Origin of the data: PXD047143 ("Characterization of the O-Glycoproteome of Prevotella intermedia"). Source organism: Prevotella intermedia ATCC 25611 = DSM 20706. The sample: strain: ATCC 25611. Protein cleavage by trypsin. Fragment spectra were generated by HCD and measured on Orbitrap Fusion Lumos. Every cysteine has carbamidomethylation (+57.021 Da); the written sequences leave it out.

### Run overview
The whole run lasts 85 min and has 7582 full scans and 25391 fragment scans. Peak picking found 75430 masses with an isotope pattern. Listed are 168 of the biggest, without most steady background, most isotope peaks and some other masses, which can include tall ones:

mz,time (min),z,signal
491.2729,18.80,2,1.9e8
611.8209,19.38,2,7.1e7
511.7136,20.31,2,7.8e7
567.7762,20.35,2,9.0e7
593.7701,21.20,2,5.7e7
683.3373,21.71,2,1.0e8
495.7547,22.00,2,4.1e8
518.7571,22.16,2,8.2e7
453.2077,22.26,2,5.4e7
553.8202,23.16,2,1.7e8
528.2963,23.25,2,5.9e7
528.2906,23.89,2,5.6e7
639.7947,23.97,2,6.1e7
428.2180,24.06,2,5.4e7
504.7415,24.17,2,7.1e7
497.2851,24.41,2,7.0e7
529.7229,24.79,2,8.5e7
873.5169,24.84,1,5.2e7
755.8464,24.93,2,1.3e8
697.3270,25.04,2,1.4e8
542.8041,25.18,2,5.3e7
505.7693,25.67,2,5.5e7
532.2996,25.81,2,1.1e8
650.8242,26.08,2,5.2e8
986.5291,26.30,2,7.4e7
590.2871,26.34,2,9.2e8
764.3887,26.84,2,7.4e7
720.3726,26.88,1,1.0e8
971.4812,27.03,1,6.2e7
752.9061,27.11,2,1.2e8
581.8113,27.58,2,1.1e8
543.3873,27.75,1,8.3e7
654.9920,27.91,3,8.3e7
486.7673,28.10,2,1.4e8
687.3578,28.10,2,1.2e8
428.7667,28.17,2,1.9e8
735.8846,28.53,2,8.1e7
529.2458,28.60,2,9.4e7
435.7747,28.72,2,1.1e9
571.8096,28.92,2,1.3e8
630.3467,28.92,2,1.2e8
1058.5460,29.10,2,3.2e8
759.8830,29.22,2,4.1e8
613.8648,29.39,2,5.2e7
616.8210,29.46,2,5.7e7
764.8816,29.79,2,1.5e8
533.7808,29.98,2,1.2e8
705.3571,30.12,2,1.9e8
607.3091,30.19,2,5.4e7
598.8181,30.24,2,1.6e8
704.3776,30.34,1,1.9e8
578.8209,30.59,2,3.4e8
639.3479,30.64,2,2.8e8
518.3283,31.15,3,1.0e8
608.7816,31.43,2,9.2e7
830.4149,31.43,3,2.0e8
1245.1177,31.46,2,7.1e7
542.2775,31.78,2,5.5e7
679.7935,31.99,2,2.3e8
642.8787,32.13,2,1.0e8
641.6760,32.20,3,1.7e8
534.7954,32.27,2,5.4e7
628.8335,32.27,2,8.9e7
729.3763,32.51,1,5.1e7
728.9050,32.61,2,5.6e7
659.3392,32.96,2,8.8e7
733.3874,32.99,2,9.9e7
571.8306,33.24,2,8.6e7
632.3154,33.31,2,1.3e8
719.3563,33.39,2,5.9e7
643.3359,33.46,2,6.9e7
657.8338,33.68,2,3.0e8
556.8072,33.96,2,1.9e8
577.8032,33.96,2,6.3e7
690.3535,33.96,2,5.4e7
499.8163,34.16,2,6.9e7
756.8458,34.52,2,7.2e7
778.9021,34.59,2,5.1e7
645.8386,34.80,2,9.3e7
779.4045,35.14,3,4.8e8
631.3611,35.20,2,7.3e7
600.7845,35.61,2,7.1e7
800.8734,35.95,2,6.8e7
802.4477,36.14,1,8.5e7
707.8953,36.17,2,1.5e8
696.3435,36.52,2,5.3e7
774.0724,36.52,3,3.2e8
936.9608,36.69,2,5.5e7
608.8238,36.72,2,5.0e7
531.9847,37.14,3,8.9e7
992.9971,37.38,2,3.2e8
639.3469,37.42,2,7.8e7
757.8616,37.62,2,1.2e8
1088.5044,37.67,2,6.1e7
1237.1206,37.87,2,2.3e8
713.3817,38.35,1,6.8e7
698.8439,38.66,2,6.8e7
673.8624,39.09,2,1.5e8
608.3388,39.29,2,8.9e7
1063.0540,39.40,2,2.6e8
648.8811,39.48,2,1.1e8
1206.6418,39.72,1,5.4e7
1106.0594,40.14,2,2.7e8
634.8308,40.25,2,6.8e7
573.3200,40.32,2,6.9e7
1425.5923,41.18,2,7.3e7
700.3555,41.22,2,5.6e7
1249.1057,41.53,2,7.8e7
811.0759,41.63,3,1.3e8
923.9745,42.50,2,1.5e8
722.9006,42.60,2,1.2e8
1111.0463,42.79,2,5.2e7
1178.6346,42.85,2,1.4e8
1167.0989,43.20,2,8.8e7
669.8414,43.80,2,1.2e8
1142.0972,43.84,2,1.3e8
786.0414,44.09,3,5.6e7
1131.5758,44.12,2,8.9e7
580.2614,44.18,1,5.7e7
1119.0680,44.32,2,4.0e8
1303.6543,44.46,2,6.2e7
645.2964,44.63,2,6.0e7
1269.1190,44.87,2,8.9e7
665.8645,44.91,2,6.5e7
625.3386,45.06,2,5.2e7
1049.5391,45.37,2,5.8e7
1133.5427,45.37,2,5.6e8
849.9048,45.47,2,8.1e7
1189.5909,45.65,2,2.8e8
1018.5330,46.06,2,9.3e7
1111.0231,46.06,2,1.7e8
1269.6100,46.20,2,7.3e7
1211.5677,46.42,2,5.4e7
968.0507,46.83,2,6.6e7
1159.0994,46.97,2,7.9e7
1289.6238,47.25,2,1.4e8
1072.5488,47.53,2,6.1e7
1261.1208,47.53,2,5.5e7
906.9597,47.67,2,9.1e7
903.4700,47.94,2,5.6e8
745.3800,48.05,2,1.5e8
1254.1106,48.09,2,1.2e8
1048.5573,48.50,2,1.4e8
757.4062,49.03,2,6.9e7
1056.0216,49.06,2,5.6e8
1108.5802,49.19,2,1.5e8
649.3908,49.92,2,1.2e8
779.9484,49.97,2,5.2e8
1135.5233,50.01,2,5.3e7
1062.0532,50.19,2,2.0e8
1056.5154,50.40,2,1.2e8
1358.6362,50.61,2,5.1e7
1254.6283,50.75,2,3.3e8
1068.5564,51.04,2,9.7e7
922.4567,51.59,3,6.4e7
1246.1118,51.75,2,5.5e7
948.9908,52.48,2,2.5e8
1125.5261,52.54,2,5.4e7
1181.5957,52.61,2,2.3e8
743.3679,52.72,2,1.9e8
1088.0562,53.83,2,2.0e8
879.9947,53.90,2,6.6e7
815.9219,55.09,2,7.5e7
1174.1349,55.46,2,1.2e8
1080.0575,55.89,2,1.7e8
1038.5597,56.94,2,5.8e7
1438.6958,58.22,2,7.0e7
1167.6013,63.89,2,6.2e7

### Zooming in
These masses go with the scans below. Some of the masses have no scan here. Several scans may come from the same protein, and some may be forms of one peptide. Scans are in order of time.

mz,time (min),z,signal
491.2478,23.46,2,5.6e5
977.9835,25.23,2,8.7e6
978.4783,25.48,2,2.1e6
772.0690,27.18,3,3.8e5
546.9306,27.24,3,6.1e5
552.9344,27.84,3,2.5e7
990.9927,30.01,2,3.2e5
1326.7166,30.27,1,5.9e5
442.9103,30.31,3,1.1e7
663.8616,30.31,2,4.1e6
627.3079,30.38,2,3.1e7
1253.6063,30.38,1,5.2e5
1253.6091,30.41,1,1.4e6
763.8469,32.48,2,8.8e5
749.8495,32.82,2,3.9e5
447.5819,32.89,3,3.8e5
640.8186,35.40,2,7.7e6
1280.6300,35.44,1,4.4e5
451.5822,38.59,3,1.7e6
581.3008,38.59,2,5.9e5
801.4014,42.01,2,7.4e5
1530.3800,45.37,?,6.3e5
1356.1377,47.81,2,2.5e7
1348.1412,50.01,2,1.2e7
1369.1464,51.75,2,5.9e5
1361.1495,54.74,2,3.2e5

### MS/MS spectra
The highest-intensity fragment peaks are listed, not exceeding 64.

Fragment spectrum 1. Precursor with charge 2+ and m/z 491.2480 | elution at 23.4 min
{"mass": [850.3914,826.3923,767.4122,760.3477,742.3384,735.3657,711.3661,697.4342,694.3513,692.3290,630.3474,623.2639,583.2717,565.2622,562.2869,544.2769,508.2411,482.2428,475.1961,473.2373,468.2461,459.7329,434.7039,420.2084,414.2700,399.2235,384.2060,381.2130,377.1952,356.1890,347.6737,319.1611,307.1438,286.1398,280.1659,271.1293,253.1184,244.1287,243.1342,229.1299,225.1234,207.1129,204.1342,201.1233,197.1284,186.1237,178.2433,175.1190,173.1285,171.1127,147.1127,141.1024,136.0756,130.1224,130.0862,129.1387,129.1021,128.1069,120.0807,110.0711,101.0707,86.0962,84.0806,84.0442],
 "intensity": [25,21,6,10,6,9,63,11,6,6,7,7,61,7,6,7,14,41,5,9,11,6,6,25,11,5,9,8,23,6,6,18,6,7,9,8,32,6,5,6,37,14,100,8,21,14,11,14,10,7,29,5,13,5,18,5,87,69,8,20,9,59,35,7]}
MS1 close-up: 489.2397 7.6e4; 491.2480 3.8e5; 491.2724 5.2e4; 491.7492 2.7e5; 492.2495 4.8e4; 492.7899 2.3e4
Sequence: (+42.01)-IDKYTDGK
Confidence in the match: good
Matched peaks: [(147.1127, "y1"), (204.1342, "y2"), (319.1611, "y3"), (420.2084, "y4"), (583.2717, "y5"), (711.3661, "y6"), (356.1890, "y6++"), (826.3923, "y7"), (271.1293, "b2"), (399.2235, "b3"), (562.2869, "b4"), (129.1021, "y1-H2O"), (130.0862, "y1-NH3"), (186.1237, "y2-H2O"), (565.2622, "y5-H2O"), (347.6737, "y6-NH3++"), (253.1184, "b2-H2O"), (381.2130, "b3-H2O"), (544.2769, "b4-H2O"), (760.3477, "b6-H2O"), (128.1069, "a1"), (243.1342, "a2"), (482.2428, "precursor-H2O++"), (244.1287, "DK internal"), (508.2411, "DKYT internal"), (84.0806, "imm(K-NH3)"), (86.0962, "imm(L/I)"), (136.0756, "imm(Y)")]

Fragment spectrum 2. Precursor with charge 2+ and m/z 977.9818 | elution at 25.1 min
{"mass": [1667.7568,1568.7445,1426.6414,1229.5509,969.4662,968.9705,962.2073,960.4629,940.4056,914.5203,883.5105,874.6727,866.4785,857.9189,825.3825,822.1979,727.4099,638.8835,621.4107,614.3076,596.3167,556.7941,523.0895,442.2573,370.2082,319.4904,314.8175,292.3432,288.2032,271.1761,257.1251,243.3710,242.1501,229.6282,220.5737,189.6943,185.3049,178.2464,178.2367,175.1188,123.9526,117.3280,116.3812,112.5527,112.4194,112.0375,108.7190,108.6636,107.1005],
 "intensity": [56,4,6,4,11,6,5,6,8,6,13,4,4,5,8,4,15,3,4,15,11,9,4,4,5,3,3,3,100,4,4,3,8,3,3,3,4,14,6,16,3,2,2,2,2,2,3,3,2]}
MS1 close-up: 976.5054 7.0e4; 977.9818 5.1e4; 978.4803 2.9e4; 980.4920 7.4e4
Sequence: IQQAATDDNDRPINDIR
Confidence in the match: firm
Matched peaks: [(175.1188, "y1"), (288.2032, "y2"), (727.4099, "y6"), (883.5105, "y7"), (556.7941, "y9++"), (614.3076, "y10++"), (242.1501, "b2"), (370.2082, "b3"), (1667.7568, "b15"), (271.1761, "y2-NH3"), (866.4785, "y7-NH3"), (940.4056, "b9-NH3"), (968.9705, "precursor-H2O++"), (969.4662, "precursor-NH3++"), (257.1251, "QQ internal")]

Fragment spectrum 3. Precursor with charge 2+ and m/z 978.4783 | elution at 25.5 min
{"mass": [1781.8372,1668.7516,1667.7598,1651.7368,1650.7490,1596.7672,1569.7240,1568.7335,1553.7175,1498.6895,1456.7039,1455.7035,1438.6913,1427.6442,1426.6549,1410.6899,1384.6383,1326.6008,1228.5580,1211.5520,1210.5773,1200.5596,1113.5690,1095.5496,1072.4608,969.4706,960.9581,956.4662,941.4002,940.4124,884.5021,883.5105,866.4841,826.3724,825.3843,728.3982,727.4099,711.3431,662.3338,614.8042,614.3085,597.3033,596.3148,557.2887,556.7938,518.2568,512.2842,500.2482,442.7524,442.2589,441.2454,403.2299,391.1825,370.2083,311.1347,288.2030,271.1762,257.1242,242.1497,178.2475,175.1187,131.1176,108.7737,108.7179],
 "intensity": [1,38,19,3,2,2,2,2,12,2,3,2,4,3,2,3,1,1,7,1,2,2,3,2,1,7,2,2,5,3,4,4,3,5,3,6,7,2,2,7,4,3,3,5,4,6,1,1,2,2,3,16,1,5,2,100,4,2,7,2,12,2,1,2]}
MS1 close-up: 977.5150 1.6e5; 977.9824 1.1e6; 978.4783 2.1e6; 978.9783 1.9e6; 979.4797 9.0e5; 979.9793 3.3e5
Relative to scan 2, the neutral mass is about 0.99 Da heavier. The peaks in common include scan 2's b2, b3, y1 and y2. Moved by the same mass, divided by the ion's charge: that scan's b15 to 1668.7516, y6 to 728.3982, y7 to 884.5021, y9++ to 557.2887, y10++ to 614.8042.
Sequence: IQQAATDDNDRPIN(+0.98)DIR
Confidence in the match: firm
Matched peaks: [(175.1187, "y1"), (288.2030, "y2"), (403.2299, "y3"), (518.2568, "y4"), (728.3982, "y6"), (884.5021, "y7"), (1113.5690, "y9"), (557.2887, "y9++"), (614.8042, "y10++"), (242.1497, "b2"), (370.2083, "b3"), (441.2454, "b4"), (512.2842, "b5"), (1072.4608, "b10"), (1228.5580, "b11"), (1438.6913, "b13"), (1553.7175, "b14"), (1668.7516, "b15"), (1781.8372, "b16"), (271.1762, "y2-NH3"), (500.2482, "y4-H2O"), (614.3085, "y5-NH3"), (866.4841, "y7-H2O"), (1095.5496, "y9-H2O"), (1210.5773, "y10-H2O"), (1326.6008, "y11-NH3"), (1426.6549, "y12-H2O"), (1427.6442, "y12-NH3"), (1498.6895, "y13-NH3"), (1568.7335, "y14-H2O"), (1569.7240, "y14-NH3"), (596.3148, "b6-NH3"), (711.3431, "b7-NH3"), (825.3843, "b8-H2O"), (826.3724, "b8-NH3"), (940.4124, "b9-NH3"), (1211.5520, "b11-NH3"), (1650.7490, "b15-H2O"), (1651.7368, "b15-NH3"), (1200.5596, "a11"), (969.4706, "precursor-H2O++"), (257.1242, "QQ internal")]

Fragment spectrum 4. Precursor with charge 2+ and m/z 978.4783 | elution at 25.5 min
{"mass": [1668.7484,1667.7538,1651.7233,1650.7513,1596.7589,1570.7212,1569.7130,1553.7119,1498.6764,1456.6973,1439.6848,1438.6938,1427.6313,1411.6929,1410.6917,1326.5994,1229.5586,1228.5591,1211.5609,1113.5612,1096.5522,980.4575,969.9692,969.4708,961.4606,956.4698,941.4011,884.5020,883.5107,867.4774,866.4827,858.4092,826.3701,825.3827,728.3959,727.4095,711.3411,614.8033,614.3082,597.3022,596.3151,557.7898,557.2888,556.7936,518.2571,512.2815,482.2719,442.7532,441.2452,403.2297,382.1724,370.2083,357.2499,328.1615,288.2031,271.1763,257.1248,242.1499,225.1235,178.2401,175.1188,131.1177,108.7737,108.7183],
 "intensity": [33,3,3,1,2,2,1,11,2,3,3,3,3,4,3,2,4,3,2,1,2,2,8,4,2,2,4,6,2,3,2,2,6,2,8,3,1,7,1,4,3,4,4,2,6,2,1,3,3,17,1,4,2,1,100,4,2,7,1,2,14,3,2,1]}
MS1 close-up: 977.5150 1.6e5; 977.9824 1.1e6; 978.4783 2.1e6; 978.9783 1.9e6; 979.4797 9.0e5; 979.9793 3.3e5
Same precursor as scan 3 and at about the same time. Recurring here: that scan's y2, y3, y4, y6, y7, y9, y9++ and y10++.
Sequence: IQQAATDDNDRPIN(+0.98)DIR
Confidence in the match: good
Matched peaks: [(175.1188, "y1"), (288.2031, "y2"), (403.2297, "y3"), (518.2571, "y4"), (728.3959, "y6"), (884.5020, "y7"), (1113.5612, "y9"), (557.2888, "y9++"), (614.8033, "y10++"), (242.1499, "b2"), (370.2083, "b3"), (441.2452, "b4"), (512.2815, "b5"), (1228.5591, "b11"), (1438.6938, "b13"), (1553.7119, "b14"), (1668.7484, "b15"), (271.1763, "y2-NH3"), (866.4827, "y7-H2O"), (1211.5609, "y10-NH3"), (1326.5994, "y11-NH3"), (1427.6313, "y12-NH3"), (1498.6764, "y13-NH3"), (1569.7130, "y14-NH3"), (225.1235, "b2-NH3"), (1651.7233, "b15-NH3"), (1410.6917, "a13"), (969.4708, "precursor-H2O++"), (969.9692, "precursor-NH3++"), (257.1248, "QQ internal"), (328.1615, "QQA internal"), (482.2719, "DRPI internal"), (557.7898, "y9++ isotope"), (1229.5586, "b11 isotope"), (1411.6929, "a13 isotope"), (1439.6848, "b13 isotope"), (1570.7212, "y14-NH3 isotope")]

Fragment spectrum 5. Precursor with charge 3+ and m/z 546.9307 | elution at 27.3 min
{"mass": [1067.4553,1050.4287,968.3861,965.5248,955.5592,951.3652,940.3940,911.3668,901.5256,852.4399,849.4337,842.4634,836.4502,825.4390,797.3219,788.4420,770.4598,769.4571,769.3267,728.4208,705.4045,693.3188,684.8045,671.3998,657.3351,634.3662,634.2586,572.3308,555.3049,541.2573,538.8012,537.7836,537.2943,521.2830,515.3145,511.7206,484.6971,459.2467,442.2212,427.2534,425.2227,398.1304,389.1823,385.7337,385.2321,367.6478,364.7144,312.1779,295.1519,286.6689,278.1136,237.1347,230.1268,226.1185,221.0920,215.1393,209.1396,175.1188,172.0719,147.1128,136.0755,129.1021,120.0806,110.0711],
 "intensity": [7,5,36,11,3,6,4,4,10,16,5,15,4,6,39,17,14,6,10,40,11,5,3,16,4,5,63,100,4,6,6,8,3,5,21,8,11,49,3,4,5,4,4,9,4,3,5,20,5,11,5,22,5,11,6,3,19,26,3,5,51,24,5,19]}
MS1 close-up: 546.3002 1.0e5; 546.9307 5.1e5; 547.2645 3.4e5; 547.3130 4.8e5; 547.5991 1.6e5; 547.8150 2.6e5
Sequence: HVQN(-17.03)GDYNGVLFHR
Confidence in the match: tentative
Other contenders: HVQ(-17.03)NGDYNGVLFHR (speculative)
Localization is not certain.
Matched peaks (top candidate): [(175.1188, "y1"), (312.1779, "y2"), (459.2467, "y3"), (230.1268, "y3++"), (572.3308, "y4"), (286.6689, "y4++"), (671.3998, "y5"), (728.4208, "y6"), (364.7144, "y6++"), (842.4634, "y7"), (237.1347, "b2"), (634.2586, "b6"), (797.3219, "b7"), (911.3668, "b8"), (968.3861, "b9"), (484.6971, "b9++"), (1067.4553, "b10"), (295.1519, "y2-NH3"), (442.2212, "y3-NH3"), (555.3049, "y4-NH3"), (825.4390, "y7-NH3"), (693.3188, "y12-NH3++"), (951.3652, "b9-NH3"), (1050.4287, "b10-NH3"), (209.1396, "a2"), (769.3267, "a7"), (940.3940, "a9"), (541.2573, "precursor-NH3+++"), (172.0719, "NG internal"), (278.1136, "YN internal"), (398.1304, "QN(-17.03)GD internal"), (110.0711, "imm(H)"), (120.0806, "imm(F)"), (136.0755, "imm(Y)")]

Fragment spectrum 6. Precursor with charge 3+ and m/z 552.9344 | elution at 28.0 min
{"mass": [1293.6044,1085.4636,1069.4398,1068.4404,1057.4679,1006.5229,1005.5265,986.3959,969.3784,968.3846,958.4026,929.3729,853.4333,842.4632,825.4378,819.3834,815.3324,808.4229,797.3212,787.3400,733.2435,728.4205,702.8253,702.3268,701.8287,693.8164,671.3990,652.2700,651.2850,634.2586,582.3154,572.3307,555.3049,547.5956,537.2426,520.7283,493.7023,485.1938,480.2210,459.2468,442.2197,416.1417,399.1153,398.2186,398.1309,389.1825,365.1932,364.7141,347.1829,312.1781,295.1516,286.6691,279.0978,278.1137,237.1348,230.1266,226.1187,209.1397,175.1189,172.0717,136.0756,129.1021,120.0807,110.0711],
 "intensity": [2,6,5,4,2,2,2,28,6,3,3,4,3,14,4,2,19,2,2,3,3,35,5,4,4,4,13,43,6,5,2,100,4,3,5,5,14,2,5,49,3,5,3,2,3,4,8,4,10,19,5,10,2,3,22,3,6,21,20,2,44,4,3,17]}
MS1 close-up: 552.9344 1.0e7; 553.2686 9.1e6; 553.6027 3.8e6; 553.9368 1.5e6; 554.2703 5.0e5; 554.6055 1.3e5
Sequence: HVQN(+0.98)GDYNGVLFHR
Confidence in the match: firm
Matched peaks: [(175.1189, "y1"), (312.1781, "y2"), (459.2468, "y3"), (230.1266, "y3++"), (572.3307, "y4"), (286.6691, "y4++"), (671.3990, "y5"), (728.4205, "y6"), (364.7141, "y6++"), (842.4632, "y7"), (1005.5265, "y8"), (237.1348, "b2"), (365.1932, "b3"), (480.2210, "b4"), (537.2426, "b5"), (652.2700, "b6"), (815.3324, "b7"), (929.3729, "b8"), (986.3959, "b9"), (493.7023, "b9++"), (1085.4636, "b10"), (295.1516, "y2-NH3"), (442.2197, "y3-NH3"), (555.3049, "y4-NH3"), (825.4378, "y7-NH3"), (701.8287, "y12-H2O++"), (702.3268, "y12-NH3++"), (347.1829, "b3-H2O"), (634.2586, "b6-H2O"), (797.3212, "b7-H2O"), (968.3846, "b9-H2O"), (969.3784, "b9-NH3"), (485.1938, "b9-NH3++"), (1068.4404, "b10-NH3"), (209.1397, "a2"), (787.3400, "a7"), (958.4026, "a9"), (1057.4679, "a10"), (172.0717, "NG internal"), (278.1137, "YN internal"), (279.0978, "DY internal"), (398.2186, "LFH internal"), (416.1417, "QN(+0.98)GD internal"), (110.0711, "imm(H)"), (120.0807, "imm(F)"), (136.0756, "imm(Y)"), (702.8253, "y12-NH3++ isotope"), (1006.5229, "y8 isotope"), (1069.4398, "b10-NH3 isotope")]

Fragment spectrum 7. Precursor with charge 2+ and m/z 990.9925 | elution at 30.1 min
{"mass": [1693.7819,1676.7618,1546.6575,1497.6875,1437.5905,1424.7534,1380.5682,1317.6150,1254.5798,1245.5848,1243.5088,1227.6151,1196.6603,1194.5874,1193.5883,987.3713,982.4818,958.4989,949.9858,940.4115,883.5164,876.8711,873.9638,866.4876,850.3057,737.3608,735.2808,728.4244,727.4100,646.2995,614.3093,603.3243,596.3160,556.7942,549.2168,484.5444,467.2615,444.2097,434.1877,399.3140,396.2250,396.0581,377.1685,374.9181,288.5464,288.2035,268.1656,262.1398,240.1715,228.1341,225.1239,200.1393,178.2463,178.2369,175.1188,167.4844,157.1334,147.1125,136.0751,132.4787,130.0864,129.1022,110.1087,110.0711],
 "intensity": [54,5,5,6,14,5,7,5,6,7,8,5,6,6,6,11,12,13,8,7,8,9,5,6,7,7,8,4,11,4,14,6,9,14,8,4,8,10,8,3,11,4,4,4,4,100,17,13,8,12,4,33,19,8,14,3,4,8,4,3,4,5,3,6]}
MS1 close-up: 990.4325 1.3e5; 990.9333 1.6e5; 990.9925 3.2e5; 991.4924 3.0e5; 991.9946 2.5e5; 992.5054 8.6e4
Against scan 2, this peptide measures about 26.02 Da heavier. Recurring here: that scan's y1, y2, y6, y7, y9++ and y10++. Moved by the same mass: scan 2's b2 to 268.1656, b3 to 396.2250, b15 to 1693.7819.
Sequence: (+26.02)-IQQAATDDNDRPINDIR
Confidence in the match: good
Matched peaks: [(175.1188, "y1"), (288.2035, "y2"), (727.4100, "y6"), (883.5164, "y7"), (556.7942, "y9++"), (1227.6151, "y10"), (614.3093, "y10++"), (268.1656, "b2"), (396.2250, "b3"), (467.2615, "b4"), (1254.5798, "b11"), (1693.7819, "b15"), (866.4876, "y7-NH3"), (1497.6875, "y13-NH3"), (1676.7618, "b15-NH3"), (240.1715, "a2"), (982.4818, "precursor-NH3++"), (200.1393, "IN-CO internal"), (228.1341, "IN internal")]

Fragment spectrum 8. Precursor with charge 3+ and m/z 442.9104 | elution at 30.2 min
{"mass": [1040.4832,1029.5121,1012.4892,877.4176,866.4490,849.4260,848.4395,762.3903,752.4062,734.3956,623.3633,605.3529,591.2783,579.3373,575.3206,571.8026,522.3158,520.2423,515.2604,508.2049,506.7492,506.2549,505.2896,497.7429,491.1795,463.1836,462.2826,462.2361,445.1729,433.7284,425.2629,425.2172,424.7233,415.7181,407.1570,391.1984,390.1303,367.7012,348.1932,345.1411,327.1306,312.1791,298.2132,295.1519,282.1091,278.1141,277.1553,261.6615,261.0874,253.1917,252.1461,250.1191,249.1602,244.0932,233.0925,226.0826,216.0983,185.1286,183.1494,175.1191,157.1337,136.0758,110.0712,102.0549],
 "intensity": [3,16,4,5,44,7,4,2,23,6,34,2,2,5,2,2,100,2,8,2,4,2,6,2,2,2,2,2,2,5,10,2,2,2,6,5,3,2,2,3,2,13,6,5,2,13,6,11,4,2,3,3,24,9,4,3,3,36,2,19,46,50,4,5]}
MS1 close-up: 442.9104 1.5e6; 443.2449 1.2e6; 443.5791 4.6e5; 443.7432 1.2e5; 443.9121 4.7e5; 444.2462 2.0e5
Sequence: IALYNETPLHR
Confidence in the match: firm
Matched peaks: [(175.1191, "y1"), (312.1791, "y2"), (425.2629, "y3"), (522.3158, "y4"), (261.6615, "y4++"), (623.3633, "y5"), (752.4062, "y6"), (866.4490, "y7"), (433.7284, "y7++"), (1029.5121, "y8"), (515.2604, "y8++"), (571.8026, "y9++"), (185.1286, "b2"), (298.2132, "b3"), (575.3206, "b5"), (295.1519, "y2-NH3"), (505.2896, "y4-NH3"), (605.3529, "y5-H2O"), (734.3956, "y6-H2O"), (367.7012, "y6-H2O++"), (848.4395, "y7-H2O"), (849.4260, "y7-NH3"), (424.7233, "y7-H2O++"), (425.2172, "y7-NH3++"), (1012.4892, "y8-NH3"), (506.2549, "y8-H2O++"), (506.7492, "y8-NH3++"), (157.1337, "a2"), (216.0983, "NE-CO internal"), (226.0826, "NE-H2O internal"), (244.0932, "NE internal"), (249.1602, "LY-CO internal"), (250.1191, "YN-CO internal"), (277.1553, "LY internal"), (278.1141, "YN internal"), (327.1306, "NET-H2O internal"), (345.1411, "NET internal"), (348.1932, "ALY internal"), (391.1984, "LYN internal"), (407.1570, "YNE internal"), (462.2361, "ALYN internal"), (508.2049, "YNET internal"), (520.2423, "LYNE internal"), (102.0549, "imm(E)"), (110.0712, "imm(H)"), (136.0758, "imm(Y)")]

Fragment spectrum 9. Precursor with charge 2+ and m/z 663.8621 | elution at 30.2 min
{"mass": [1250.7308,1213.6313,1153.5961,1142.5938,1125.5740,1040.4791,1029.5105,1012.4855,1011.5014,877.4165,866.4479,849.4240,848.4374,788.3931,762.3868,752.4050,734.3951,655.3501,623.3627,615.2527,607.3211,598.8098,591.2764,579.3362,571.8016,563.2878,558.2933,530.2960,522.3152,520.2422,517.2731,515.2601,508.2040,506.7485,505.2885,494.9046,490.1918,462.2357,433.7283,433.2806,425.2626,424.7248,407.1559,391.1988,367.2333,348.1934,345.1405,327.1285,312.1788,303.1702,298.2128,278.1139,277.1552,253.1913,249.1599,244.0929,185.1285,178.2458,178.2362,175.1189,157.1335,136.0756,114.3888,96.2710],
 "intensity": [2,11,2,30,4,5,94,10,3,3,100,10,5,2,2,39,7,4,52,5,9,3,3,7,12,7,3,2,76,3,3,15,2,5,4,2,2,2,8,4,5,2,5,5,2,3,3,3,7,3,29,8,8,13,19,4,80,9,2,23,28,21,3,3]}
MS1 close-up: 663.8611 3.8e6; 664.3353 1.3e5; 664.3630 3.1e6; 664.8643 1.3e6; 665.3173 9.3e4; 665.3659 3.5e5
Same neutral mass as scan 8, at another charge and at about the same time. Recurring here: that scan's y4, y5, y6, y7, y7++, y8, y8++ and y9++.
Sequence: IALYNETPLHR
Confidence in the match: firm
Matched peaks: [(175.1189, "y1"), (312.1788, "y2"), (425.2626, "y3"), (522.3152, "y4"), (623.3627, "y5"), (752.4050, "y6"), (866.4479, "y7"), (433.7283, "y7++"), (1029.5105, "y8"), (515.2601, "y8++"), (1142.5938, "y9"), (571.8016, "y9++"), (1213.6313, "y10"), (607.3211, "y10++"), (185.1285, "b2"), (298.2128, "b3"), (505.2885, "y4-NH3"), (734.3951, "y6-H2O"), (848.4374, "y7-H2O"), (849.4240, "y7-NH3"), (424.7248, "y7-H2O++"), (1011.5014, "y8-H2O"), (1012.4855, "y8-NH3"), (506.7485, "y8-NH3++"), (1125.5740, "y9-NH3"), (563.2878, "y9-NH3++"), (598.8098, "y10-NH3++"), (558.2933, "b5-NH3"), (157.1335, "a2"), (655.3501, "precursor-NH3++"), (244.0929, "NE internal"), (249.1599, "LY-CO internal"), (277.1552, "LY internal"), (278.1139, "YN internal"), (327.1285, "NET-H2O internal"), (345.1405, "NET internal"), (348.1934, "ALY internal"), (391.1988, "LYN internal"), (407.1559, "YNE internal"), (462.2357, "ALYN internal"), (508.2040, "YNET internal"), (520.2422, "LYNE internal"), (136.0756, "imm(Y)")]

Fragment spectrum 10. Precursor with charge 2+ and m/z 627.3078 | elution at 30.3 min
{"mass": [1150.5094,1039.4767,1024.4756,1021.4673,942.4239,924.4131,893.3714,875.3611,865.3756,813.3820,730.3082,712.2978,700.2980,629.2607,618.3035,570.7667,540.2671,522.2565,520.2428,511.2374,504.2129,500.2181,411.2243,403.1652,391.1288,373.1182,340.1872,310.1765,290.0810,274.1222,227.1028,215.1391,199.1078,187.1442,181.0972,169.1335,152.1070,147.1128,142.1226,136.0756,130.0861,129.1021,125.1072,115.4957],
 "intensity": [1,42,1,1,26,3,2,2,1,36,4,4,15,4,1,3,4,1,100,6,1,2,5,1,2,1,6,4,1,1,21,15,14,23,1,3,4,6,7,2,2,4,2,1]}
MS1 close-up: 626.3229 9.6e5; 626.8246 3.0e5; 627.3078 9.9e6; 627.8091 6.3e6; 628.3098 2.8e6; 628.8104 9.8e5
Sequence: LTPELCETYK
Confidence in the match: firm
Matched peaks: [(147.1128, "y1"), (310.1765, "y2"), (411.2243, "y3"), (540.2671, "y4"), (700.2980, "y5"), (813.3820, "y6"), (942.4239, "y7"), (1039.4767, "y8"), (520.2428, "y8++"), (570.7667, "y9++"), (215.1391, "b2"), (129.1021, "y1-H2O"), (130.0861, "y1-NH3"), (522.2565, "y4-H2O"), (924.4131, "y7-H2O"), (1021.4673, "y8-H2O"), (511.2374, "y8-H2O++"), (187.1442, "a2"), (618.3035, "precursor-H2O++"), (181.0972, "TP-H2O internal"), (199.1078, "TP internal"), (227.1028, "PE internal"), (274.1222, "LC internal"), (290.0810, "CE internal"), (340.1872, "PEL internal"), (373.1182, "CET-H2O internal"), (391.1288, "CET internal"), (403.1652, "ELC internal"), (500.2181, "PELC internal"), (504.2129, "LCET internal"), (629.2607, "PELCE internal"), (730.3082, "PELCET internal"), (136.0756, "imm(Y)")]

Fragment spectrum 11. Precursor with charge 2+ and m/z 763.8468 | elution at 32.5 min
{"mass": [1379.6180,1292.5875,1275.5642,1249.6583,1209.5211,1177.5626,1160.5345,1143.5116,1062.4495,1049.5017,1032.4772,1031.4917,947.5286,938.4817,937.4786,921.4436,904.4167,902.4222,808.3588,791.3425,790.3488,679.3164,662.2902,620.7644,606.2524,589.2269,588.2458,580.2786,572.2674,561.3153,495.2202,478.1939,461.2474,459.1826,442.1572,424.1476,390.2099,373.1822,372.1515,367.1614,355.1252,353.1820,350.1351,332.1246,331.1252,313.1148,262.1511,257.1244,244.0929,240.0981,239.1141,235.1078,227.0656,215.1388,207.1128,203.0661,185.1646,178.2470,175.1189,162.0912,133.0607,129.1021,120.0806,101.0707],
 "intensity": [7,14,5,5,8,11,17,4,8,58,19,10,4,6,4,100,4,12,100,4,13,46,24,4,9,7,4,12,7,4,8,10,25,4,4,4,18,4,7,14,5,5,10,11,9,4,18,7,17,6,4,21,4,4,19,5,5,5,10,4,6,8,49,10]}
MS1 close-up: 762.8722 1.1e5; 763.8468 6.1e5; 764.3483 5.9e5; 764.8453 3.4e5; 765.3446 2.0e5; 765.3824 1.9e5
Sequence: FSDQQLEW(+31.99)AQSR
Confidence in the match: good
Matched peaks: [(175.1189, "y1"), (262.1511, "y2"), (390.2099, "y3"), (461.2474, "y4"), (679.3164, "y5"), (808.3588, "y6"), (921.4436, "y7"), (1049.5017, "y8"), (1177.5626, "y9"), (1292.5875, "y10"), (1379.6180, "y11"), (235.1078, "b2"), (350.1351, "b3"), (478.1939, "b4"), (606.2524, "b5"), (373.1822, "y3-NH3"), (662.2902, "y5-NH3"), (790.3488, "y6-H2O"), (904.4167, "y7-NH3"), (1031.4917, "y8-H2O"), (1032.4772, "y8-NH3"), (1160.5345, "y9-NH3"), (580.2786, "y9-H2O++"), (1275.5642, "y10-NH3"), (332.1246, "b3-H2O"), (588.2458, "b5-H2O"), (589.2269, "b5-NH3"), (207.1128, "a2"), (203.0661, "SD internal"), (244.0929, "DQ internal"), (257.1244, "QQ internal"), (313.1148, "SDQ-H2O internal"), (331.1252, "SDQ internal"), (372.1515, "DQQ internal"), (459.1826, "SDQQ internal"), (101.0707, "imm(Q)"), (120.0806, "imm(F)")]

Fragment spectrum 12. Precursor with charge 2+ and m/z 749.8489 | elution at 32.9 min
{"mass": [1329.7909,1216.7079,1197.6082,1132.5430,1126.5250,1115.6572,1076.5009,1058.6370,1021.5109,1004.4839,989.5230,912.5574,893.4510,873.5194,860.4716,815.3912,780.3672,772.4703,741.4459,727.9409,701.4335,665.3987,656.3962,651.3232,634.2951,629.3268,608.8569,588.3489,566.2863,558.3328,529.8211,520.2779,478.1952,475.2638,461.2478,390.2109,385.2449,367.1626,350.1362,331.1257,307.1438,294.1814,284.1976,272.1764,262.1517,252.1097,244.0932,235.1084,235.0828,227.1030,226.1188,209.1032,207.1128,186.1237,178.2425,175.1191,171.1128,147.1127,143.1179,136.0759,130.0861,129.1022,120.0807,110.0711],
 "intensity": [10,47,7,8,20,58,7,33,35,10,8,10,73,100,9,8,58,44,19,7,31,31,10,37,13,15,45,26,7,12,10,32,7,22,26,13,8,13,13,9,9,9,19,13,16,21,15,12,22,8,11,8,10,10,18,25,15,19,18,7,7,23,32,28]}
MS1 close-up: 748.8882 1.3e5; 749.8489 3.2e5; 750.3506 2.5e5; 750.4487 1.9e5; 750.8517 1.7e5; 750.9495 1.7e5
Compared with scan 11, this peptide measures about 28.00 Da lighter. Recurring here: scan 11's b2, b3, b4, y1, y2, y3 and y4. Moved by the same mass: that scan's y5 to 651.3232, y6 to 780.3672, y7 to 893.4510, y8 to 1021.5109.
Sequence: FSDQQLEW(+3.99)AQSR
Confidence in the match: good
Matched peaks: [(175.1191, "y1"), (262.1517, "y2"), (390.2109, "y3"), (461.2478, "y4"), (651.3232, "y5"), (780.3672, "y6"), (893.4510, "y7"), (1021.5109, "y8"), (235.1084, "b2"), (350.1362, "b3"), (478.1952, "b4"), (634.2951, "y5-NH3"), (1004.4839, "y8-NH3"), (1132.5430, "y9-NH3"), (566.2863, "y9-H2O++"), (207.1128, "a2"), (331.1257, "SDQ internal"), (120.0807, "imm(F)")]

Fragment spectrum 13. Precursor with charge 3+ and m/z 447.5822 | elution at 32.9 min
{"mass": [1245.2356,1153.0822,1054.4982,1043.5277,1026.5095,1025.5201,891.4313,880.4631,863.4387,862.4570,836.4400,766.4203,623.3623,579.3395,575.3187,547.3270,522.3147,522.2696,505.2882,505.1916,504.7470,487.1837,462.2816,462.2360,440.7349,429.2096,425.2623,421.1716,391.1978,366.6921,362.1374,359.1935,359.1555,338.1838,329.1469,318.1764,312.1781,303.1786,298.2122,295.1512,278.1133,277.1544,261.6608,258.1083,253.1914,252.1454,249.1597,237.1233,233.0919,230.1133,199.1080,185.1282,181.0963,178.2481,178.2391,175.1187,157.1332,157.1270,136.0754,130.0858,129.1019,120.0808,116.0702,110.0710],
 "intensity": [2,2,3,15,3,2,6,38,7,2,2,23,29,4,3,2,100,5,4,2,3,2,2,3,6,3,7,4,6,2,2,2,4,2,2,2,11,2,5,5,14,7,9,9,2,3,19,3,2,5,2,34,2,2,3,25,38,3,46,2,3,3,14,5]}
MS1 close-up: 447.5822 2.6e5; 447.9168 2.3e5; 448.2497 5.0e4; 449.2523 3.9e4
Against scan 9, the neutral mass is about 14.02 Da heavier. Shared peaks include that scan's b2, b3, y1, y2, y3, y4 and y5. Moved by the same mass, divided by the ion's charge: that scan's y6 to 766.4203, y7 to 880.4631, y7++ to 440.7349, y8 to 1043.5277, y8++ to 522.2696.
Sequence: IALYNE(+14.02)TPLHR
Confidence in the match: good
Matched peaks: [(175.1187, "y1"), (312.1781, "y2"), (425.2623, "y3"), (522.3147, "y4"), (261.6608, "y4++"), (623.3623, "y5"), (766.4203, "y6"), (880.4631, "y7"), (440.7349, "y7++"), (1043.5277, "y8"), (522.2696, "y8++"), (185.1282, "b2"), (298.2122, "b3"), (575.3187, "b5"), (295.1512, "y2-NH3"), (505.2882, "y4-NH3"), (303.1786, "y5-H2O++"), (862.4570, "y7-H2O"), (863.4387, "y7-NH3"), (1025.5201, "y8-H2O"), (1026.5095, "y8-NH3"), (157.1332, "a2"), (547.3270, "a5"), (181.0963, "TP-H2O internal"), (199.1080, "TP internal"), (230.1133, "NE(+14.02)-CO internal"), (249.1597, "LY-CO internal"), (258.1083, "NE(+14.02) internal"), (277.1544, "LY internal"), (278.1133, "YN internal"), (359.1555, "NE(+14.02)T internal"), (391.1978, "LYN internal"), (421.1716, "YNE(+14.02) internal"), (462.2360, "ALYN internal"), (110.0710, "imm(H)"), (136.0754, "imm(Y)")]

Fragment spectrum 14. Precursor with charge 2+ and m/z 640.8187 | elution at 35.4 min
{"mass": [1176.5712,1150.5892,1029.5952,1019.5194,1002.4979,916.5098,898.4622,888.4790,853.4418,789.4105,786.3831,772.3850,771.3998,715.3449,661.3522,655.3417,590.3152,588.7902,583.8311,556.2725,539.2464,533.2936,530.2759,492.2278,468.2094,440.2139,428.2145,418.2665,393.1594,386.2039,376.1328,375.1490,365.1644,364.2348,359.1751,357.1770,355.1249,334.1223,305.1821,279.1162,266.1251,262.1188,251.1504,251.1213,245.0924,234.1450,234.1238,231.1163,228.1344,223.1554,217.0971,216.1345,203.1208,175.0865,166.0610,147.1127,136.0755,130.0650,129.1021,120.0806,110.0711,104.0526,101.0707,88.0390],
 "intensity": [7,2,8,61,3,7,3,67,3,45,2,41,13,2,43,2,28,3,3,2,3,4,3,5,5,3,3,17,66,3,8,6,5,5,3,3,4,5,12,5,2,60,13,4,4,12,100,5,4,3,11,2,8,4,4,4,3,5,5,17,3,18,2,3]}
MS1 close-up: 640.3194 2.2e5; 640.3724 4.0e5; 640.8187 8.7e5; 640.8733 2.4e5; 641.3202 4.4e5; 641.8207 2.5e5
Sequence: NFMVQAGDLASK
Confidence in the match: firm
Matched peaks: [(147.1127, "y1"), (234.1450, "y2"), (305.1821, "y3"), (418.2665, "y4"), (533.2936, "y5"), (590.3152, "y6"), (661.3522, "y7"), (789.4105, "y8"), (888.4790, "y9"), (1019.5194, "y10"), (262.1188, "b2"), (393.1594, "b3"), (492.2278, "b4"), (129.1021, "y1-H2O"), (216.1345, "y2-H2O"), (771.3998, "y8-H2O"), (772.3850, "y8-NH3"), (386.2039, "y8-H2O++"), (1002.4979, "y10-NH3"), (245.0924, "b2-NH3"), (375.1490, "b3-H2O"), (376.1328, "b3-NH3"), (234.1238, "a2"), (365.1644, "a3"), (203.1208, "MV-CO internal"), (228.1344, "VQ internal"), (231.1163, "MV internal"), (251.1213, "FM-CO internal"), (279.1162, "FM internal"), (357.1770, "AGDL internal"), (359.1751, "MVQ internal"), (88.0390, "imm(D)"), (101.0707, "imm(Q)"), (104.0526, "imm(M)"), (120.0806, "imm(F)")]

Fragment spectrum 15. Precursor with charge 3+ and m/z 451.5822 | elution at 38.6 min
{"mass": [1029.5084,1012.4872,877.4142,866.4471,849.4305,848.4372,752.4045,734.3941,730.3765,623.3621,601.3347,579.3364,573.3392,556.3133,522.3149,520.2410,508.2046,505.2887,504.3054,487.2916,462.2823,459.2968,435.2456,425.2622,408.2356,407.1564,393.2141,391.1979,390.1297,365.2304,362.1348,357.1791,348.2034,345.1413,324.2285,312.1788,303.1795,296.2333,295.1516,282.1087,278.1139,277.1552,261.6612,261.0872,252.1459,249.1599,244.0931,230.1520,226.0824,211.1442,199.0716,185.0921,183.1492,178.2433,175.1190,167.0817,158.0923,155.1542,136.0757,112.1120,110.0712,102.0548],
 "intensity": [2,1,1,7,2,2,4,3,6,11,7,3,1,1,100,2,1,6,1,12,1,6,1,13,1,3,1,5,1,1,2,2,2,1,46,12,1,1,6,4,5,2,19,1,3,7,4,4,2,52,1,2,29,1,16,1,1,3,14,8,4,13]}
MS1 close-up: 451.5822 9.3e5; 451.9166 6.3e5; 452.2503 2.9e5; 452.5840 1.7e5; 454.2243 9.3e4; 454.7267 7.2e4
Compared with scan 9, this peptide measures about 26.02 Da heavier. Shared peaks include that scan's y1, y2, y3, y4, y5, y6, y7 and y8. Moved by the same mass: scan 9's b2 to 211.1442, b3 to 324.2285.
Sequence: (+26.02)-IALYNETPLHR
Confidence in the match: good
Matched peaks: [(175.1190, "y1"), (312.1788, "y2"), (425.2622, "y3"), (522.3149, "y4"), (261.6612, "y4++"), (623.3621, "y5"), (752.4045, "y6"), (866.4471, "y7"), (1029.5084, "y8"), (211.1442, "b2"), (324.2285, "b3"), (487.2916, "b4"), (601.3347, "b5"), (730.3765, "b6"), (158.0923, "y1-NH3"), (295.1516, "y2-NH3"), (408.2356, "y3-NH3"), (504.3054, "y4-H2O"), (505.2887, "y4-NH3"), (303.1795, "y5-H2O++"), (734.3941, "y6-H2O"), (848.4372, "y7-H2O"), (1012.4872, "y8-NH3"), (112.1120, "a1"), (183.1492, "a2"), (296.2333, "a3"), (459.2968, "a4"), (573.3392, "a5"), (226.0824, "NE-H2O internal"), (244.0931, "NE internal"), (249.1599, "LY-CO internal"), (277.1552, "LY internal"), (278.1139, "YN internal"), (345.1413, "NET internal"), (348.2034, "PLH internal"), (391.1979, "LYN internal"), (407.1564, "YNE internal"), (508.2046, "YNET internal"), (520.2410, "LYNE internal"), (102.0548, "imm(E)"), (110.0712, "imm(H)"), (136.0757, "imm(Y)")]

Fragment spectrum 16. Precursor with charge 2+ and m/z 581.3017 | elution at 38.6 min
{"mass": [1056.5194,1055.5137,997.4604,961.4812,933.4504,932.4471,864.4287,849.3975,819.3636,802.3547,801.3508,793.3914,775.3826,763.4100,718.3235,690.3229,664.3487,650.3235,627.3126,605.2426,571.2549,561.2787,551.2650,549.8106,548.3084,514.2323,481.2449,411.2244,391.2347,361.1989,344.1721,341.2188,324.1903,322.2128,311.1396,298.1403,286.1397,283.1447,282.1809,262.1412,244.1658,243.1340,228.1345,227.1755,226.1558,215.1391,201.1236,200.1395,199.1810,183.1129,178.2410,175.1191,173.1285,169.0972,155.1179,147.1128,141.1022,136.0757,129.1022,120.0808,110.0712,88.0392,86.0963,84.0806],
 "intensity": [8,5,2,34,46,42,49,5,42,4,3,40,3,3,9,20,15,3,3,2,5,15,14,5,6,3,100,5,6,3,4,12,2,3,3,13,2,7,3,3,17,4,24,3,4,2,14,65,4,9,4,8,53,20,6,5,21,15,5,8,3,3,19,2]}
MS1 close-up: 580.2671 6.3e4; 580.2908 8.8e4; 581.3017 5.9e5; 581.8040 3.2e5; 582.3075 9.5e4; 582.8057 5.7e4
Sequence: SIPAEICFPK
Confidence in the match: firm
Matched peaks: [(147.1128, "y1"), (244.1658, "y2"), (391.2347, "y3"), (551.2650, "y4"), (664.3487, "y5"), (793.3914, "y6"), (864.4287, "y7"), (961.4812, "y8"), (481.2449, "y8++"), (201.1236, "b2"), (129.1022, "y1-H2O"), (226.1558, "y2-H2O"), (775.3826, "y6-H2O"), (183.1129, "b2-H2O"), (173.1285, "a2"), (141.1022, "PA-CO internal"), (169.0972, "PA internal"), (215.1391, "EI-CO internal"), (243.1340, "EI internal"), (282.1809, "IPA internal"), (298.1403, "PAE internal"), (411.2244, "IPAE internal"), (571.2549, "PAEIC internal"), (718.3235, "PAEICF internal"), (84.0806, "imm(K-NH3)"), (86.0963, "imm(L/I)"), (120.0808, "imm(F)")]

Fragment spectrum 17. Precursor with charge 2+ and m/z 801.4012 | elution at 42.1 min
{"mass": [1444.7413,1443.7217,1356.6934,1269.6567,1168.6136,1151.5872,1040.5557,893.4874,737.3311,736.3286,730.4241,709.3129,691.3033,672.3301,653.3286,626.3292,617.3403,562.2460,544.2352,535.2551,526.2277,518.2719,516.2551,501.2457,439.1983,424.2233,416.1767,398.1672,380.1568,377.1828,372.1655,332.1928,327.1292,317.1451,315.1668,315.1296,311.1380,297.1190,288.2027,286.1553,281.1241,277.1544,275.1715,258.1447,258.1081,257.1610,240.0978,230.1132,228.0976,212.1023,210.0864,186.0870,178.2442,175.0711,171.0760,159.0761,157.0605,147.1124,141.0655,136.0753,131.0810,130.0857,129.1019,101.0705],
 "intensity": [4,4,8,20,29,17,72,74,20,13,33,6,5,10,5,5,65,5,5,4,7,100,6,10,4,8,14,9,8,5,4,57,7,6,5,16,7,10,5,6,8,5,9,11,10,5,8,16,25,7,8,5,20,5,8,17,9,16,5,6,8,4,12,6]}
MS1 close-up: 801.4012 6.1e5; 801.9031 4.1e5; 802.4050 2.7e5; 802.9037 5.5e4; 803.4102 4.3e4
Sequence: ASSSTQFYIVWGQK
Confidence in the match: firm
Matched peaks: [(147.1124, "y1"), (275.1715, "y2"), (332.1928, "y3"), (518.2719, "y4"), (617.3403, "y5"), (730.4241, "y6"), (893.4874, "y7"), (1040.5557, "y8"), (1168.6136, "y9"), (1269.6567, "y10"), (1356.6934, "y11"), (1443.7217, "y12"), (159.0761, "b2"), (562.2460, "b6"), (709.3129, "b7"), (129.1019, "y1-H2O"), (130.0857, "y1-NH3"), (257.1610, "y2-H2O"), (258.1447, "y2-NH3"), (315.1668, "y3-NH3"), (501.2457, "y4-NH3"), (1151.5872, "y9-NH3"), (626.3292, "y10-H2O++"), (141.0655, "b2-H2O"), (228.0976, "b3-H2O"), (315.1296, "b4-H2O"), (416.1767, "b5-H2O"), (544.2352, "b6-H2O"), (691.3033, "b7-H2O"), (131.0810, "a2"), (157.0605, "SS-H2O internal"), (175.0711, "SS internal"), (186.0870, "GQ internal"), (212.1023, "TQ-H2O internal"), (230.1132, "TQ internal"), (277.1544, "YI internal"), (286.1553, "VW internal"), (311.1380, "FY internal"), (317.1451, "STQ internal"), (372.1655, "WGQ internal"), (377.1828, "TQF internal"), (424.2233, "FYI internal"), (439.1983, "QFY internal"), (101.0705, "imm(Q)"), (136.0753, "imm(Y)")]

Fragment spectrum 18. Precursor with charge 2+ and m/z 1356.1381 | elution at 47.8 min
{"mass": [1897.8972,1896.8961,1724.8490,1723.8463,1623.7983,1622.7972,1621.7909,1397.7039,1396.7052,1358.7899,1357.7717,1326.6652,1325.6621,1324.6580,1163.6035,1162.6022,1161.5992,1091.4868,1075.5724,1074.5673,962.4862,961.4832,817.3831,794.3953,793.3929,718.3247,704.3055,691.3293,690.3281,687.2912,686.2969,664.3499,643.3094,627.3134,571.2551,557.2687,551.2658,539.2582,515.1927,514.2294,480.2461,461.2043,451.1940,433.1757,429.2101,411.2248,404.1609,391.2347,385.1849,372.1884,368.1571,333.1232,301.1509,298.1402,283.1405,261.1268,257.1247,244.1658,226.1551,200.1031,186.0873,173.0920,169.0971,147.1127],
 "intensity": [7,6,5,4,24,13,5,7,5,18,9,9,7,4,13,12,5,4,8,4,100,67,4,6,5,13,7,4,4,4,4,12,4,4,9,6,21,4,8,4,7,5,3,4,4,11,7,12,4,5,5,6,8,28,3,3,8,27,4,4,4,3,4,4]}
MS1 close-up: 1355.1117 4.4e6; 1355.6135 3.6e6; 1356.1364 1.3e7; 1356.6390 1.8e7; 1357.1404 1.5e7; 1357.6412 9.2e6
Relative to scan 16, this peptide measures about 1549.67 Da heavier. Shared peaks include scan 16's y1, y2, y3, y4, y5, y6 and y8.
Sequence: TAQAGQM(+15.99)LGDTPEAYSIPAEICFPK
Confidence in the match: firm
Matched peaks: [(147.1127, "y1"), (244.1658, "y2"), (391.2347, "y3"), (551.2658, "y4"), (664.3499, "y5"), (793.3929, "y6"), (961.4832, "y8"), (1074.5673, "y9"), (1161.5992, "y10"), (1324.6580, "y11"), (1621.7909, "y14"), (173.0920, "b2"), (301.1509, "b3"), (372.1884, "b4"), (429.2101, "b5"), (557.2687, "b6"), (704.3055, "b7"), (817.3831, "b8"), (226.1551, "y2-H2O"), (283.1405, "b3-H2O"), (539.2582, "b6-H2O"), (686.2969, "b7-H2O"), (257.1247, "QAG internal"), (298.1402, "PEA internal"), (333.1232, "GQM(+15.99) internal"), (385.1849, "QAGQ internal"), (404.1609, "AGQM(+15.99) internal"), (411.2248, "IPAE internal"), (433.1757, "M(+15.99)LGD internal"), (461.2043, "PEAY internal"), (571.2551, "PAEIC internal"), (718.3247, "PAEICF internal")]

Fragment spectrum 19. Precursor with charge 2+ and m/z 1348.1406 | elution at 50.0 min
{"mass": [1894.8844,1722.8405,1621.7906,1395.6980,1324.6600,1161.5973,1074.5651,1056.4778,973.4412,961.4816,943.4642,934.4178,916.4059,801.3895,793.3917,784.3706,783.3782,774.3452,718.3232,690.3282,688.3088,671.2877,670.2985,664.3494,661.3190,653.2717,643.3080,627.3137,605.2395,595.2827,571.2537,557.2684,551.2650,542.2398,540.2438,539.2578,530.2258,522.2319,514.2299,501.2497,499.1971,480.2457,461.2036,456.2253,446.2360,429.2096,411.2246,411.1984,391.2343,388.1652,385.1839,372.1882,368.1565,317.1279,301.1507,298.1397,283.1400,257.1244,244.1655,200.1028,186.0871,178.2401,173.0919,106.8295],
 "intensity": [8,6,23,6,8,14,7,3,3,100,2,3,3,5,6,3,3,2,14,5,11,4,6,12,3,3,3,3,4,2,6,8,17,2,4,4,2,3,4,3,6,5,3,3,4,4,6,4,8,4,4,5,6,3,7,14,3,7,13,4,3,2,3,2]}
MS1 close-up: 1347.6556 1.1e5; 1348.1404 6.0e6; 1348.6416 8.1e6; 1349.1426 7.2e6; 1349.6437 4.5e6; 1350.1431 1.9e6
Relative to scan 18, this peptide measures about 15.99 Da lighter. The peaks in common include scan 18's y4, y5, y6, y8, y9, y10, y11 and y14. Shifted by that mass: that scan's b7 to 688.3088, b8 to 801.3895.
Sequence: TAQAGQMLGDTPEAYSIPAEICFPK
Confidence in the match: firm
Matched peaks: [(244.1655, "y2"), (391.2343, "y3"), (551.2650, "y4"), (664.3494, "y5"), (793.3917, "y6"), (961.4816, "y8"), (1074.5651, "y9"), (1161.5973, "y10"), (1324.6600, "y11"), (1395.6980, "y12"), (1621.7906, "y14"), (1722.8405, "y15"), (1894.8844, "y17"), (173.0919, "b2"), (301.1507, "b3"), (372.1882, "b4"), (429.2096, "b5"), (557.2684, "b6"), (688.3088, "b7"), (801.3895, "b8"), (973.4412, "b10"), (943.4642, "y8-H2O"), (283.1400, "b3-H2O"), (411.1984, "b5-H2O"), (539.2578, "b6-H2O"), (540.2438, "b6-NH3"), (670.2985, "b7-H2O"), (671.2877, "b7-NH3"), (783.3782, "b8-H2O"), (784.3706, "b8-NH3"), (1056.4778, "b11-H2O"), (186.0871, "GQ internal"), (200.1028, "AQ internal"), (257.1244, "QAG internal"), (298.1397, "PEA internal"), (317.1279, "GQM internal"), (385.1839, "QAGQ internal"), (388.1652, "AGQM internal"), (411.2246, "IPAE internal"), (461.2036, "PEAY internal"), (571.2537, "PAEIC internal"), (661.3190, "PEAYSI internal"), (718.3232, "PAEICF internal")]

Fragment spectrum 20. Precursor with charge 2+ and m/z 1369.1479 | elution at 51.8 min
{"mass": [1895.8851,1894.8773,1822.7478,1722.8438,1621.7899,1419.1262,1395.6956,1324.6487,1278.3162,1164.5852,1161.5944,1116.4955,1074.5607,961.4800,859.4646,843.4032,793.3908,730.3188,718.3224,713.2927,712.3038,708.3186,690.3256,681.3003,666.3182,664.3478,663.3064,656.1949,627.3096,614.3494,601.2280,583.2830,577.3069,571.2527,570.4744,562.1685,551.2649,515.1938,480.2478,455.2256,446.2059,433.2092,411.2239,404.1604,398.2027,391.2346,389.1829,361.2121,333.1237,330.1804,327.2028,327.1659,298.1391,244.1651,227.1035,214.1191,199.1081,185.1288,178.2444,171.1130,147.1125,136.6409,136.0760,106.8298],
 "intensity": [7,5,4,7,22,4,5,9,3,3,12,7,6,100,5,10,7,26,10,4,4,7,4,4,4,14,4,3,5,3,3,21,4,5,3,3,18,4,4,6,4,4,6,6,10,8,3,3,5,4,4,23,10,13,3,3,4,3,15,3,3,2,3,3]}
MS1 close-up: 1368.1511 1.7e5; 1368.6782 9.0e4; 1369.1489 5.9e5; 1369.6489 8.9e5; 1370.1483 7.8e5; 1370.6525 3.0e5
Relative to scan 18, the neutral mass is about 26.02 Da heavier. The peaks in common include that scan's y4, y5, y6, y8, y9, y10, y11 and y14. Shifted by that mass: that scan's b2 to 199.1081, b3 to 327.1659, b4 to 398.2027, b5 to 455.2256, b6 to 583.2830.
Sequence: (+26.02)-TAQAGQM(+15.99)LGDTPEAYSIPAEICFPK
Confidence in the match: good
Matched peaks: [(147.1125, "y1"), (244.1651, "y2"), (391.2346, "y3"), (551.2649, "y4"), (664.3478, "y5"), (793.3908, "y6"), (961.4800, "y8"), (1074.5607, "y9"), (1161.5944, "y10"), (1324.6487, "y11"), (1395.6956, "y12"), (1621.7899, "y14"), (1722.8438, "y15"), (1894.8773, "y17"), (199.1081, "b2"), (327.1659, "b3"), (398.2027, "b4"), (455.2256, "b5"), (583.2830, "b6"), (730.3188, "b7"), (843.4032, "b8"), (1116.4955, "b11"), (666.3182, "b7-CH4SO"), (712.3038, "b7-H2O"), (713.2927, "b7-NH3"), (171.1130, "a2"), (227.1035, "PE internal"), (298.1391, "PEA internal"), (333.1237, "GQM(+15.99) internal"), (389.1829, "QM(+15.99)L internal"), (404.1604, "AGQM(+15.99) internal"), (411.2239, "IPAE internal"), (446.2059, "GQM(+15.99)L internal"), (571.2527, "PAEIC internal"), (718.3224, "PAEICF internal"), (136.0760, "imm(Y)"), (1895.8851, "y17 isotope")]

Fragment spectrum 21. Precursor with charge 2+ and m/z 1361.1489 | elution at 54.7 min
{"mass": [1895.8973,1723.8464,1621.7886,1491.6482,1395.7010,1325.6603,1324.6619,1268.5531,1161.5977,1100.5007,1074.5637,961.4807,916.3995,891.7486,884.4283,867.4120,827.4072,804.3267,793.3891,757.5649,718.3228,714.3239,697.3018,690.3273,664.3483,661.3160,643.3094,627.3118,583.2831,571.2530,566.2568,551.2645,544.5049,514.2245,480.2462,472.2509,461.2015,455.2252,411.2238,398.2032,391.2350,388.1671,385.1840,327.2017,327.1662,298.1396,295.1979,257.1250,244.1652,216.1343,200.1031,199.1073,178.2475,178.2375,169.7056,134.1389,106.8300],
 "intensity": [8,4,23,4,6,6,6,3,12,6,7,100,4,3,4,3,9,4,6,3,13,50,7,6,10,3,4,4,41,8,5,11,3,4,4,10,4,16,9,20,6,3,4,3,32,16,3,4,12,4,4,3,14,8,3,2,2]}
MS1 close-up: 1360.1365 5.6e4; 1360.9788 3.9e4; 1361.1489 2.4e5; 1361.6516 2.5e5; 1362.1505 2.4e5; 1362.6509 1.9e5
Compared with scan 20, this peptide measures about 16.00 Da lighter. Shared peaks include that scan's y5, y6, y8, y9, y10, y11, y12 and y14. Moved by the same mass: scan 20's b7 to 714.3239, b8 to 827.4072, b11 to 1100.5007.
Sequence: (+26.02)-TAQAGQMLGDTPEAYSIPAEICFPK
Confidence in the match: good
Matched peaks: [(244.1652, "y2"), (391.2350, "y3"), (551.2645, "y4"), (664.3483, "y5"), (793.3891, "y6"), (961.4807, "y8"), (1074.5637, "y9"), (1161.5977, "y10"), (1324.6619, "y11"), (1395.7010, "y12"), (1621.7886, "y14"), (199.1073, "b2"), (327.1662, "b3"), (398.2032, "b4"), (455.2252, "b5"), (583.2831, "b6"), (714.3239, "b7"), (827.4072, "b8"), (884.4283, "b9"), (1100.5007, "b11"), (566.2568, "b6-NH3"), (697.3018, "b7-NH3"), (200.1031, "AQ internal"), (257.1250, "QAG internal"), (298.1396, "PEA internal"), (385.1840, "QAGQ internal"), (388.1671, "AGQM internal"), (411.2238, "IPAE internal"), (461.2015, "PEAY internal"), (571.2530, "PAEIC internal"), (661.3160, "PEAYSI internal"), (718.3228, "PAEICF internal"), (1325.6603, "y11 isotope")]

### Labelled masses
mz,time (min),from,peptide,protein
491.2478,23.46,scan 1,(+42.01)-IDKYTDGK,peptidylprolyl isomerase (A0AAJ3RPM9)
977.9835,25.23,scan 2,IQQAATDDNDRPINDIR,peptidylprolyl isomerase (A0AAJ3RPM9)
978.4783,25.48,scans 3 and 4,IQQAATDDNDRPIN(+0.98)DIR,peptidylprolyl isomerase (A0AAJ3RPM9)
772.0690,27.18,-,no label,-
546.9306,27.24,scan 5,HVQN(-17.03)GDYNGVLFHR (uncertain),"peptidylprolyl isomerase (A0AAJ3RPM9), if the peptide is right"
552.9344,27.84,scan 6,HVQN(+0.98)GDYNGVLFHR,peptidylprolyl isomerase (A0AAJ3RPM9)
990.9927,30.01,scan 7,(+26.02)-IQQAATDDNDRPINDIR,peptidylprolyl isomerase (A0AAJ3RPM9)
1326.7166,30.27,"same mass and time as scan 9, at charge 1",IALYNETPLHR,peptidylprolyl isomerase (A0AAJ3RPM9)
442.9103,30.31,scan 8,IALYNETPLHR,peptidylprolyl isomerase (A0AAJ3RPM9)
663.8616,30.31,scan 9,IALYNETPLHR,peptidylprolyl isomerase (A0AAJ3RPM9)
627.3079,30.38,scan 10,LTPELCETYK,peptidylprolyl isomerase (A0AAJ3RPM9)
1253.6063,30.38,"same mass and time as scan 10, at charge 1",LTPELCETYK,peptidylprolyl isomerase (A0AAJ3RPM9)
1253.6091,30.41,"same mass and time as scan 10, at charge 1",LTPELCETYK,peptidylprolyl isomerase (A0AAJ3RPM9)
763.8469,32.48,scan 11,FSDQQLEW(+31.99)AQSR,peptidylprolyl isomerase (A0AAJ3RPM9)
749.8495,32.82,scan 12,FSDQQLEW(+3.99)AQSR,peptidylprolyl isomerase (A0AAJ3RPM9)
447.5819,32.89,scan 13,IALYNE(+14.02)TPLHR,peptidylprolyl isomerase (A0AAJ3RPM9)
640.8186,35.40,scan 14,NFMVQAGDLASK,peptidylprolyl isomerase (A0AAJ3RPM9)
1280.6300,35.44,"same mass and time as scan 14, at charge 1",NFMVQAGDLASK,peptidylprolyl isomerase (A0AAJ3RPM9)
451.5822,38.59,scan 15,(+26.02)-IALYNETPLHR,peptidylprolyl isomerase (A0AAJ3RPM9)
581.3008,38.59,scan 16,SIPAEICFPK,peptidylprolyl isomerase (A0AAJ3RPM9)
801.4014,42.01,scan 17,ASSSTQFYIVWGQK,peptidylprolyl isomerase (A0AAJ3RPM9)
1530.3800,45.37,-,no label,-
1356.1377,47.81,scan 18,TAQAGQM(+15.99)LGDTPEAYSIPAEICFPK,peptidylprolyl isomerase (A0AAJ3RPM9)
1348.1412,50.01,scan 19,TAQAGQMLGDTPEAYSIPAEICFPK,peptidylprolyl isomerase (A0AAJ3RPM9)
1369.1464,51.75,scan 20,(+26.02)-TAQAGQM(+15.99)LGDTPEAYSIPAEICFPK,peptidylprolyl isomerase (A0AAJ3RPM9)
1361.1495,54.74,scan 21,(+26.02)-TAQAGQMLGDTPEAYSIPAEICFPK,peptidylprolyl isomerase (A0AAJ3RPM9)

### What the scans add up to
- Scans 1, 2, 3, 4, 6, 7, 8, 9, 10, 11, 12, 13, 14, 15, 16, 17, 18, 19, 20 and 21: 10 peptides of peptidylprolyl isomerase (CTM53_11785, A0AAJ3RPM9). These scans cover residues 38-48, 54-67, 71-107, 129-162, 165-174 and 202-218 of its 226 residues. Scan 5 may belong here too.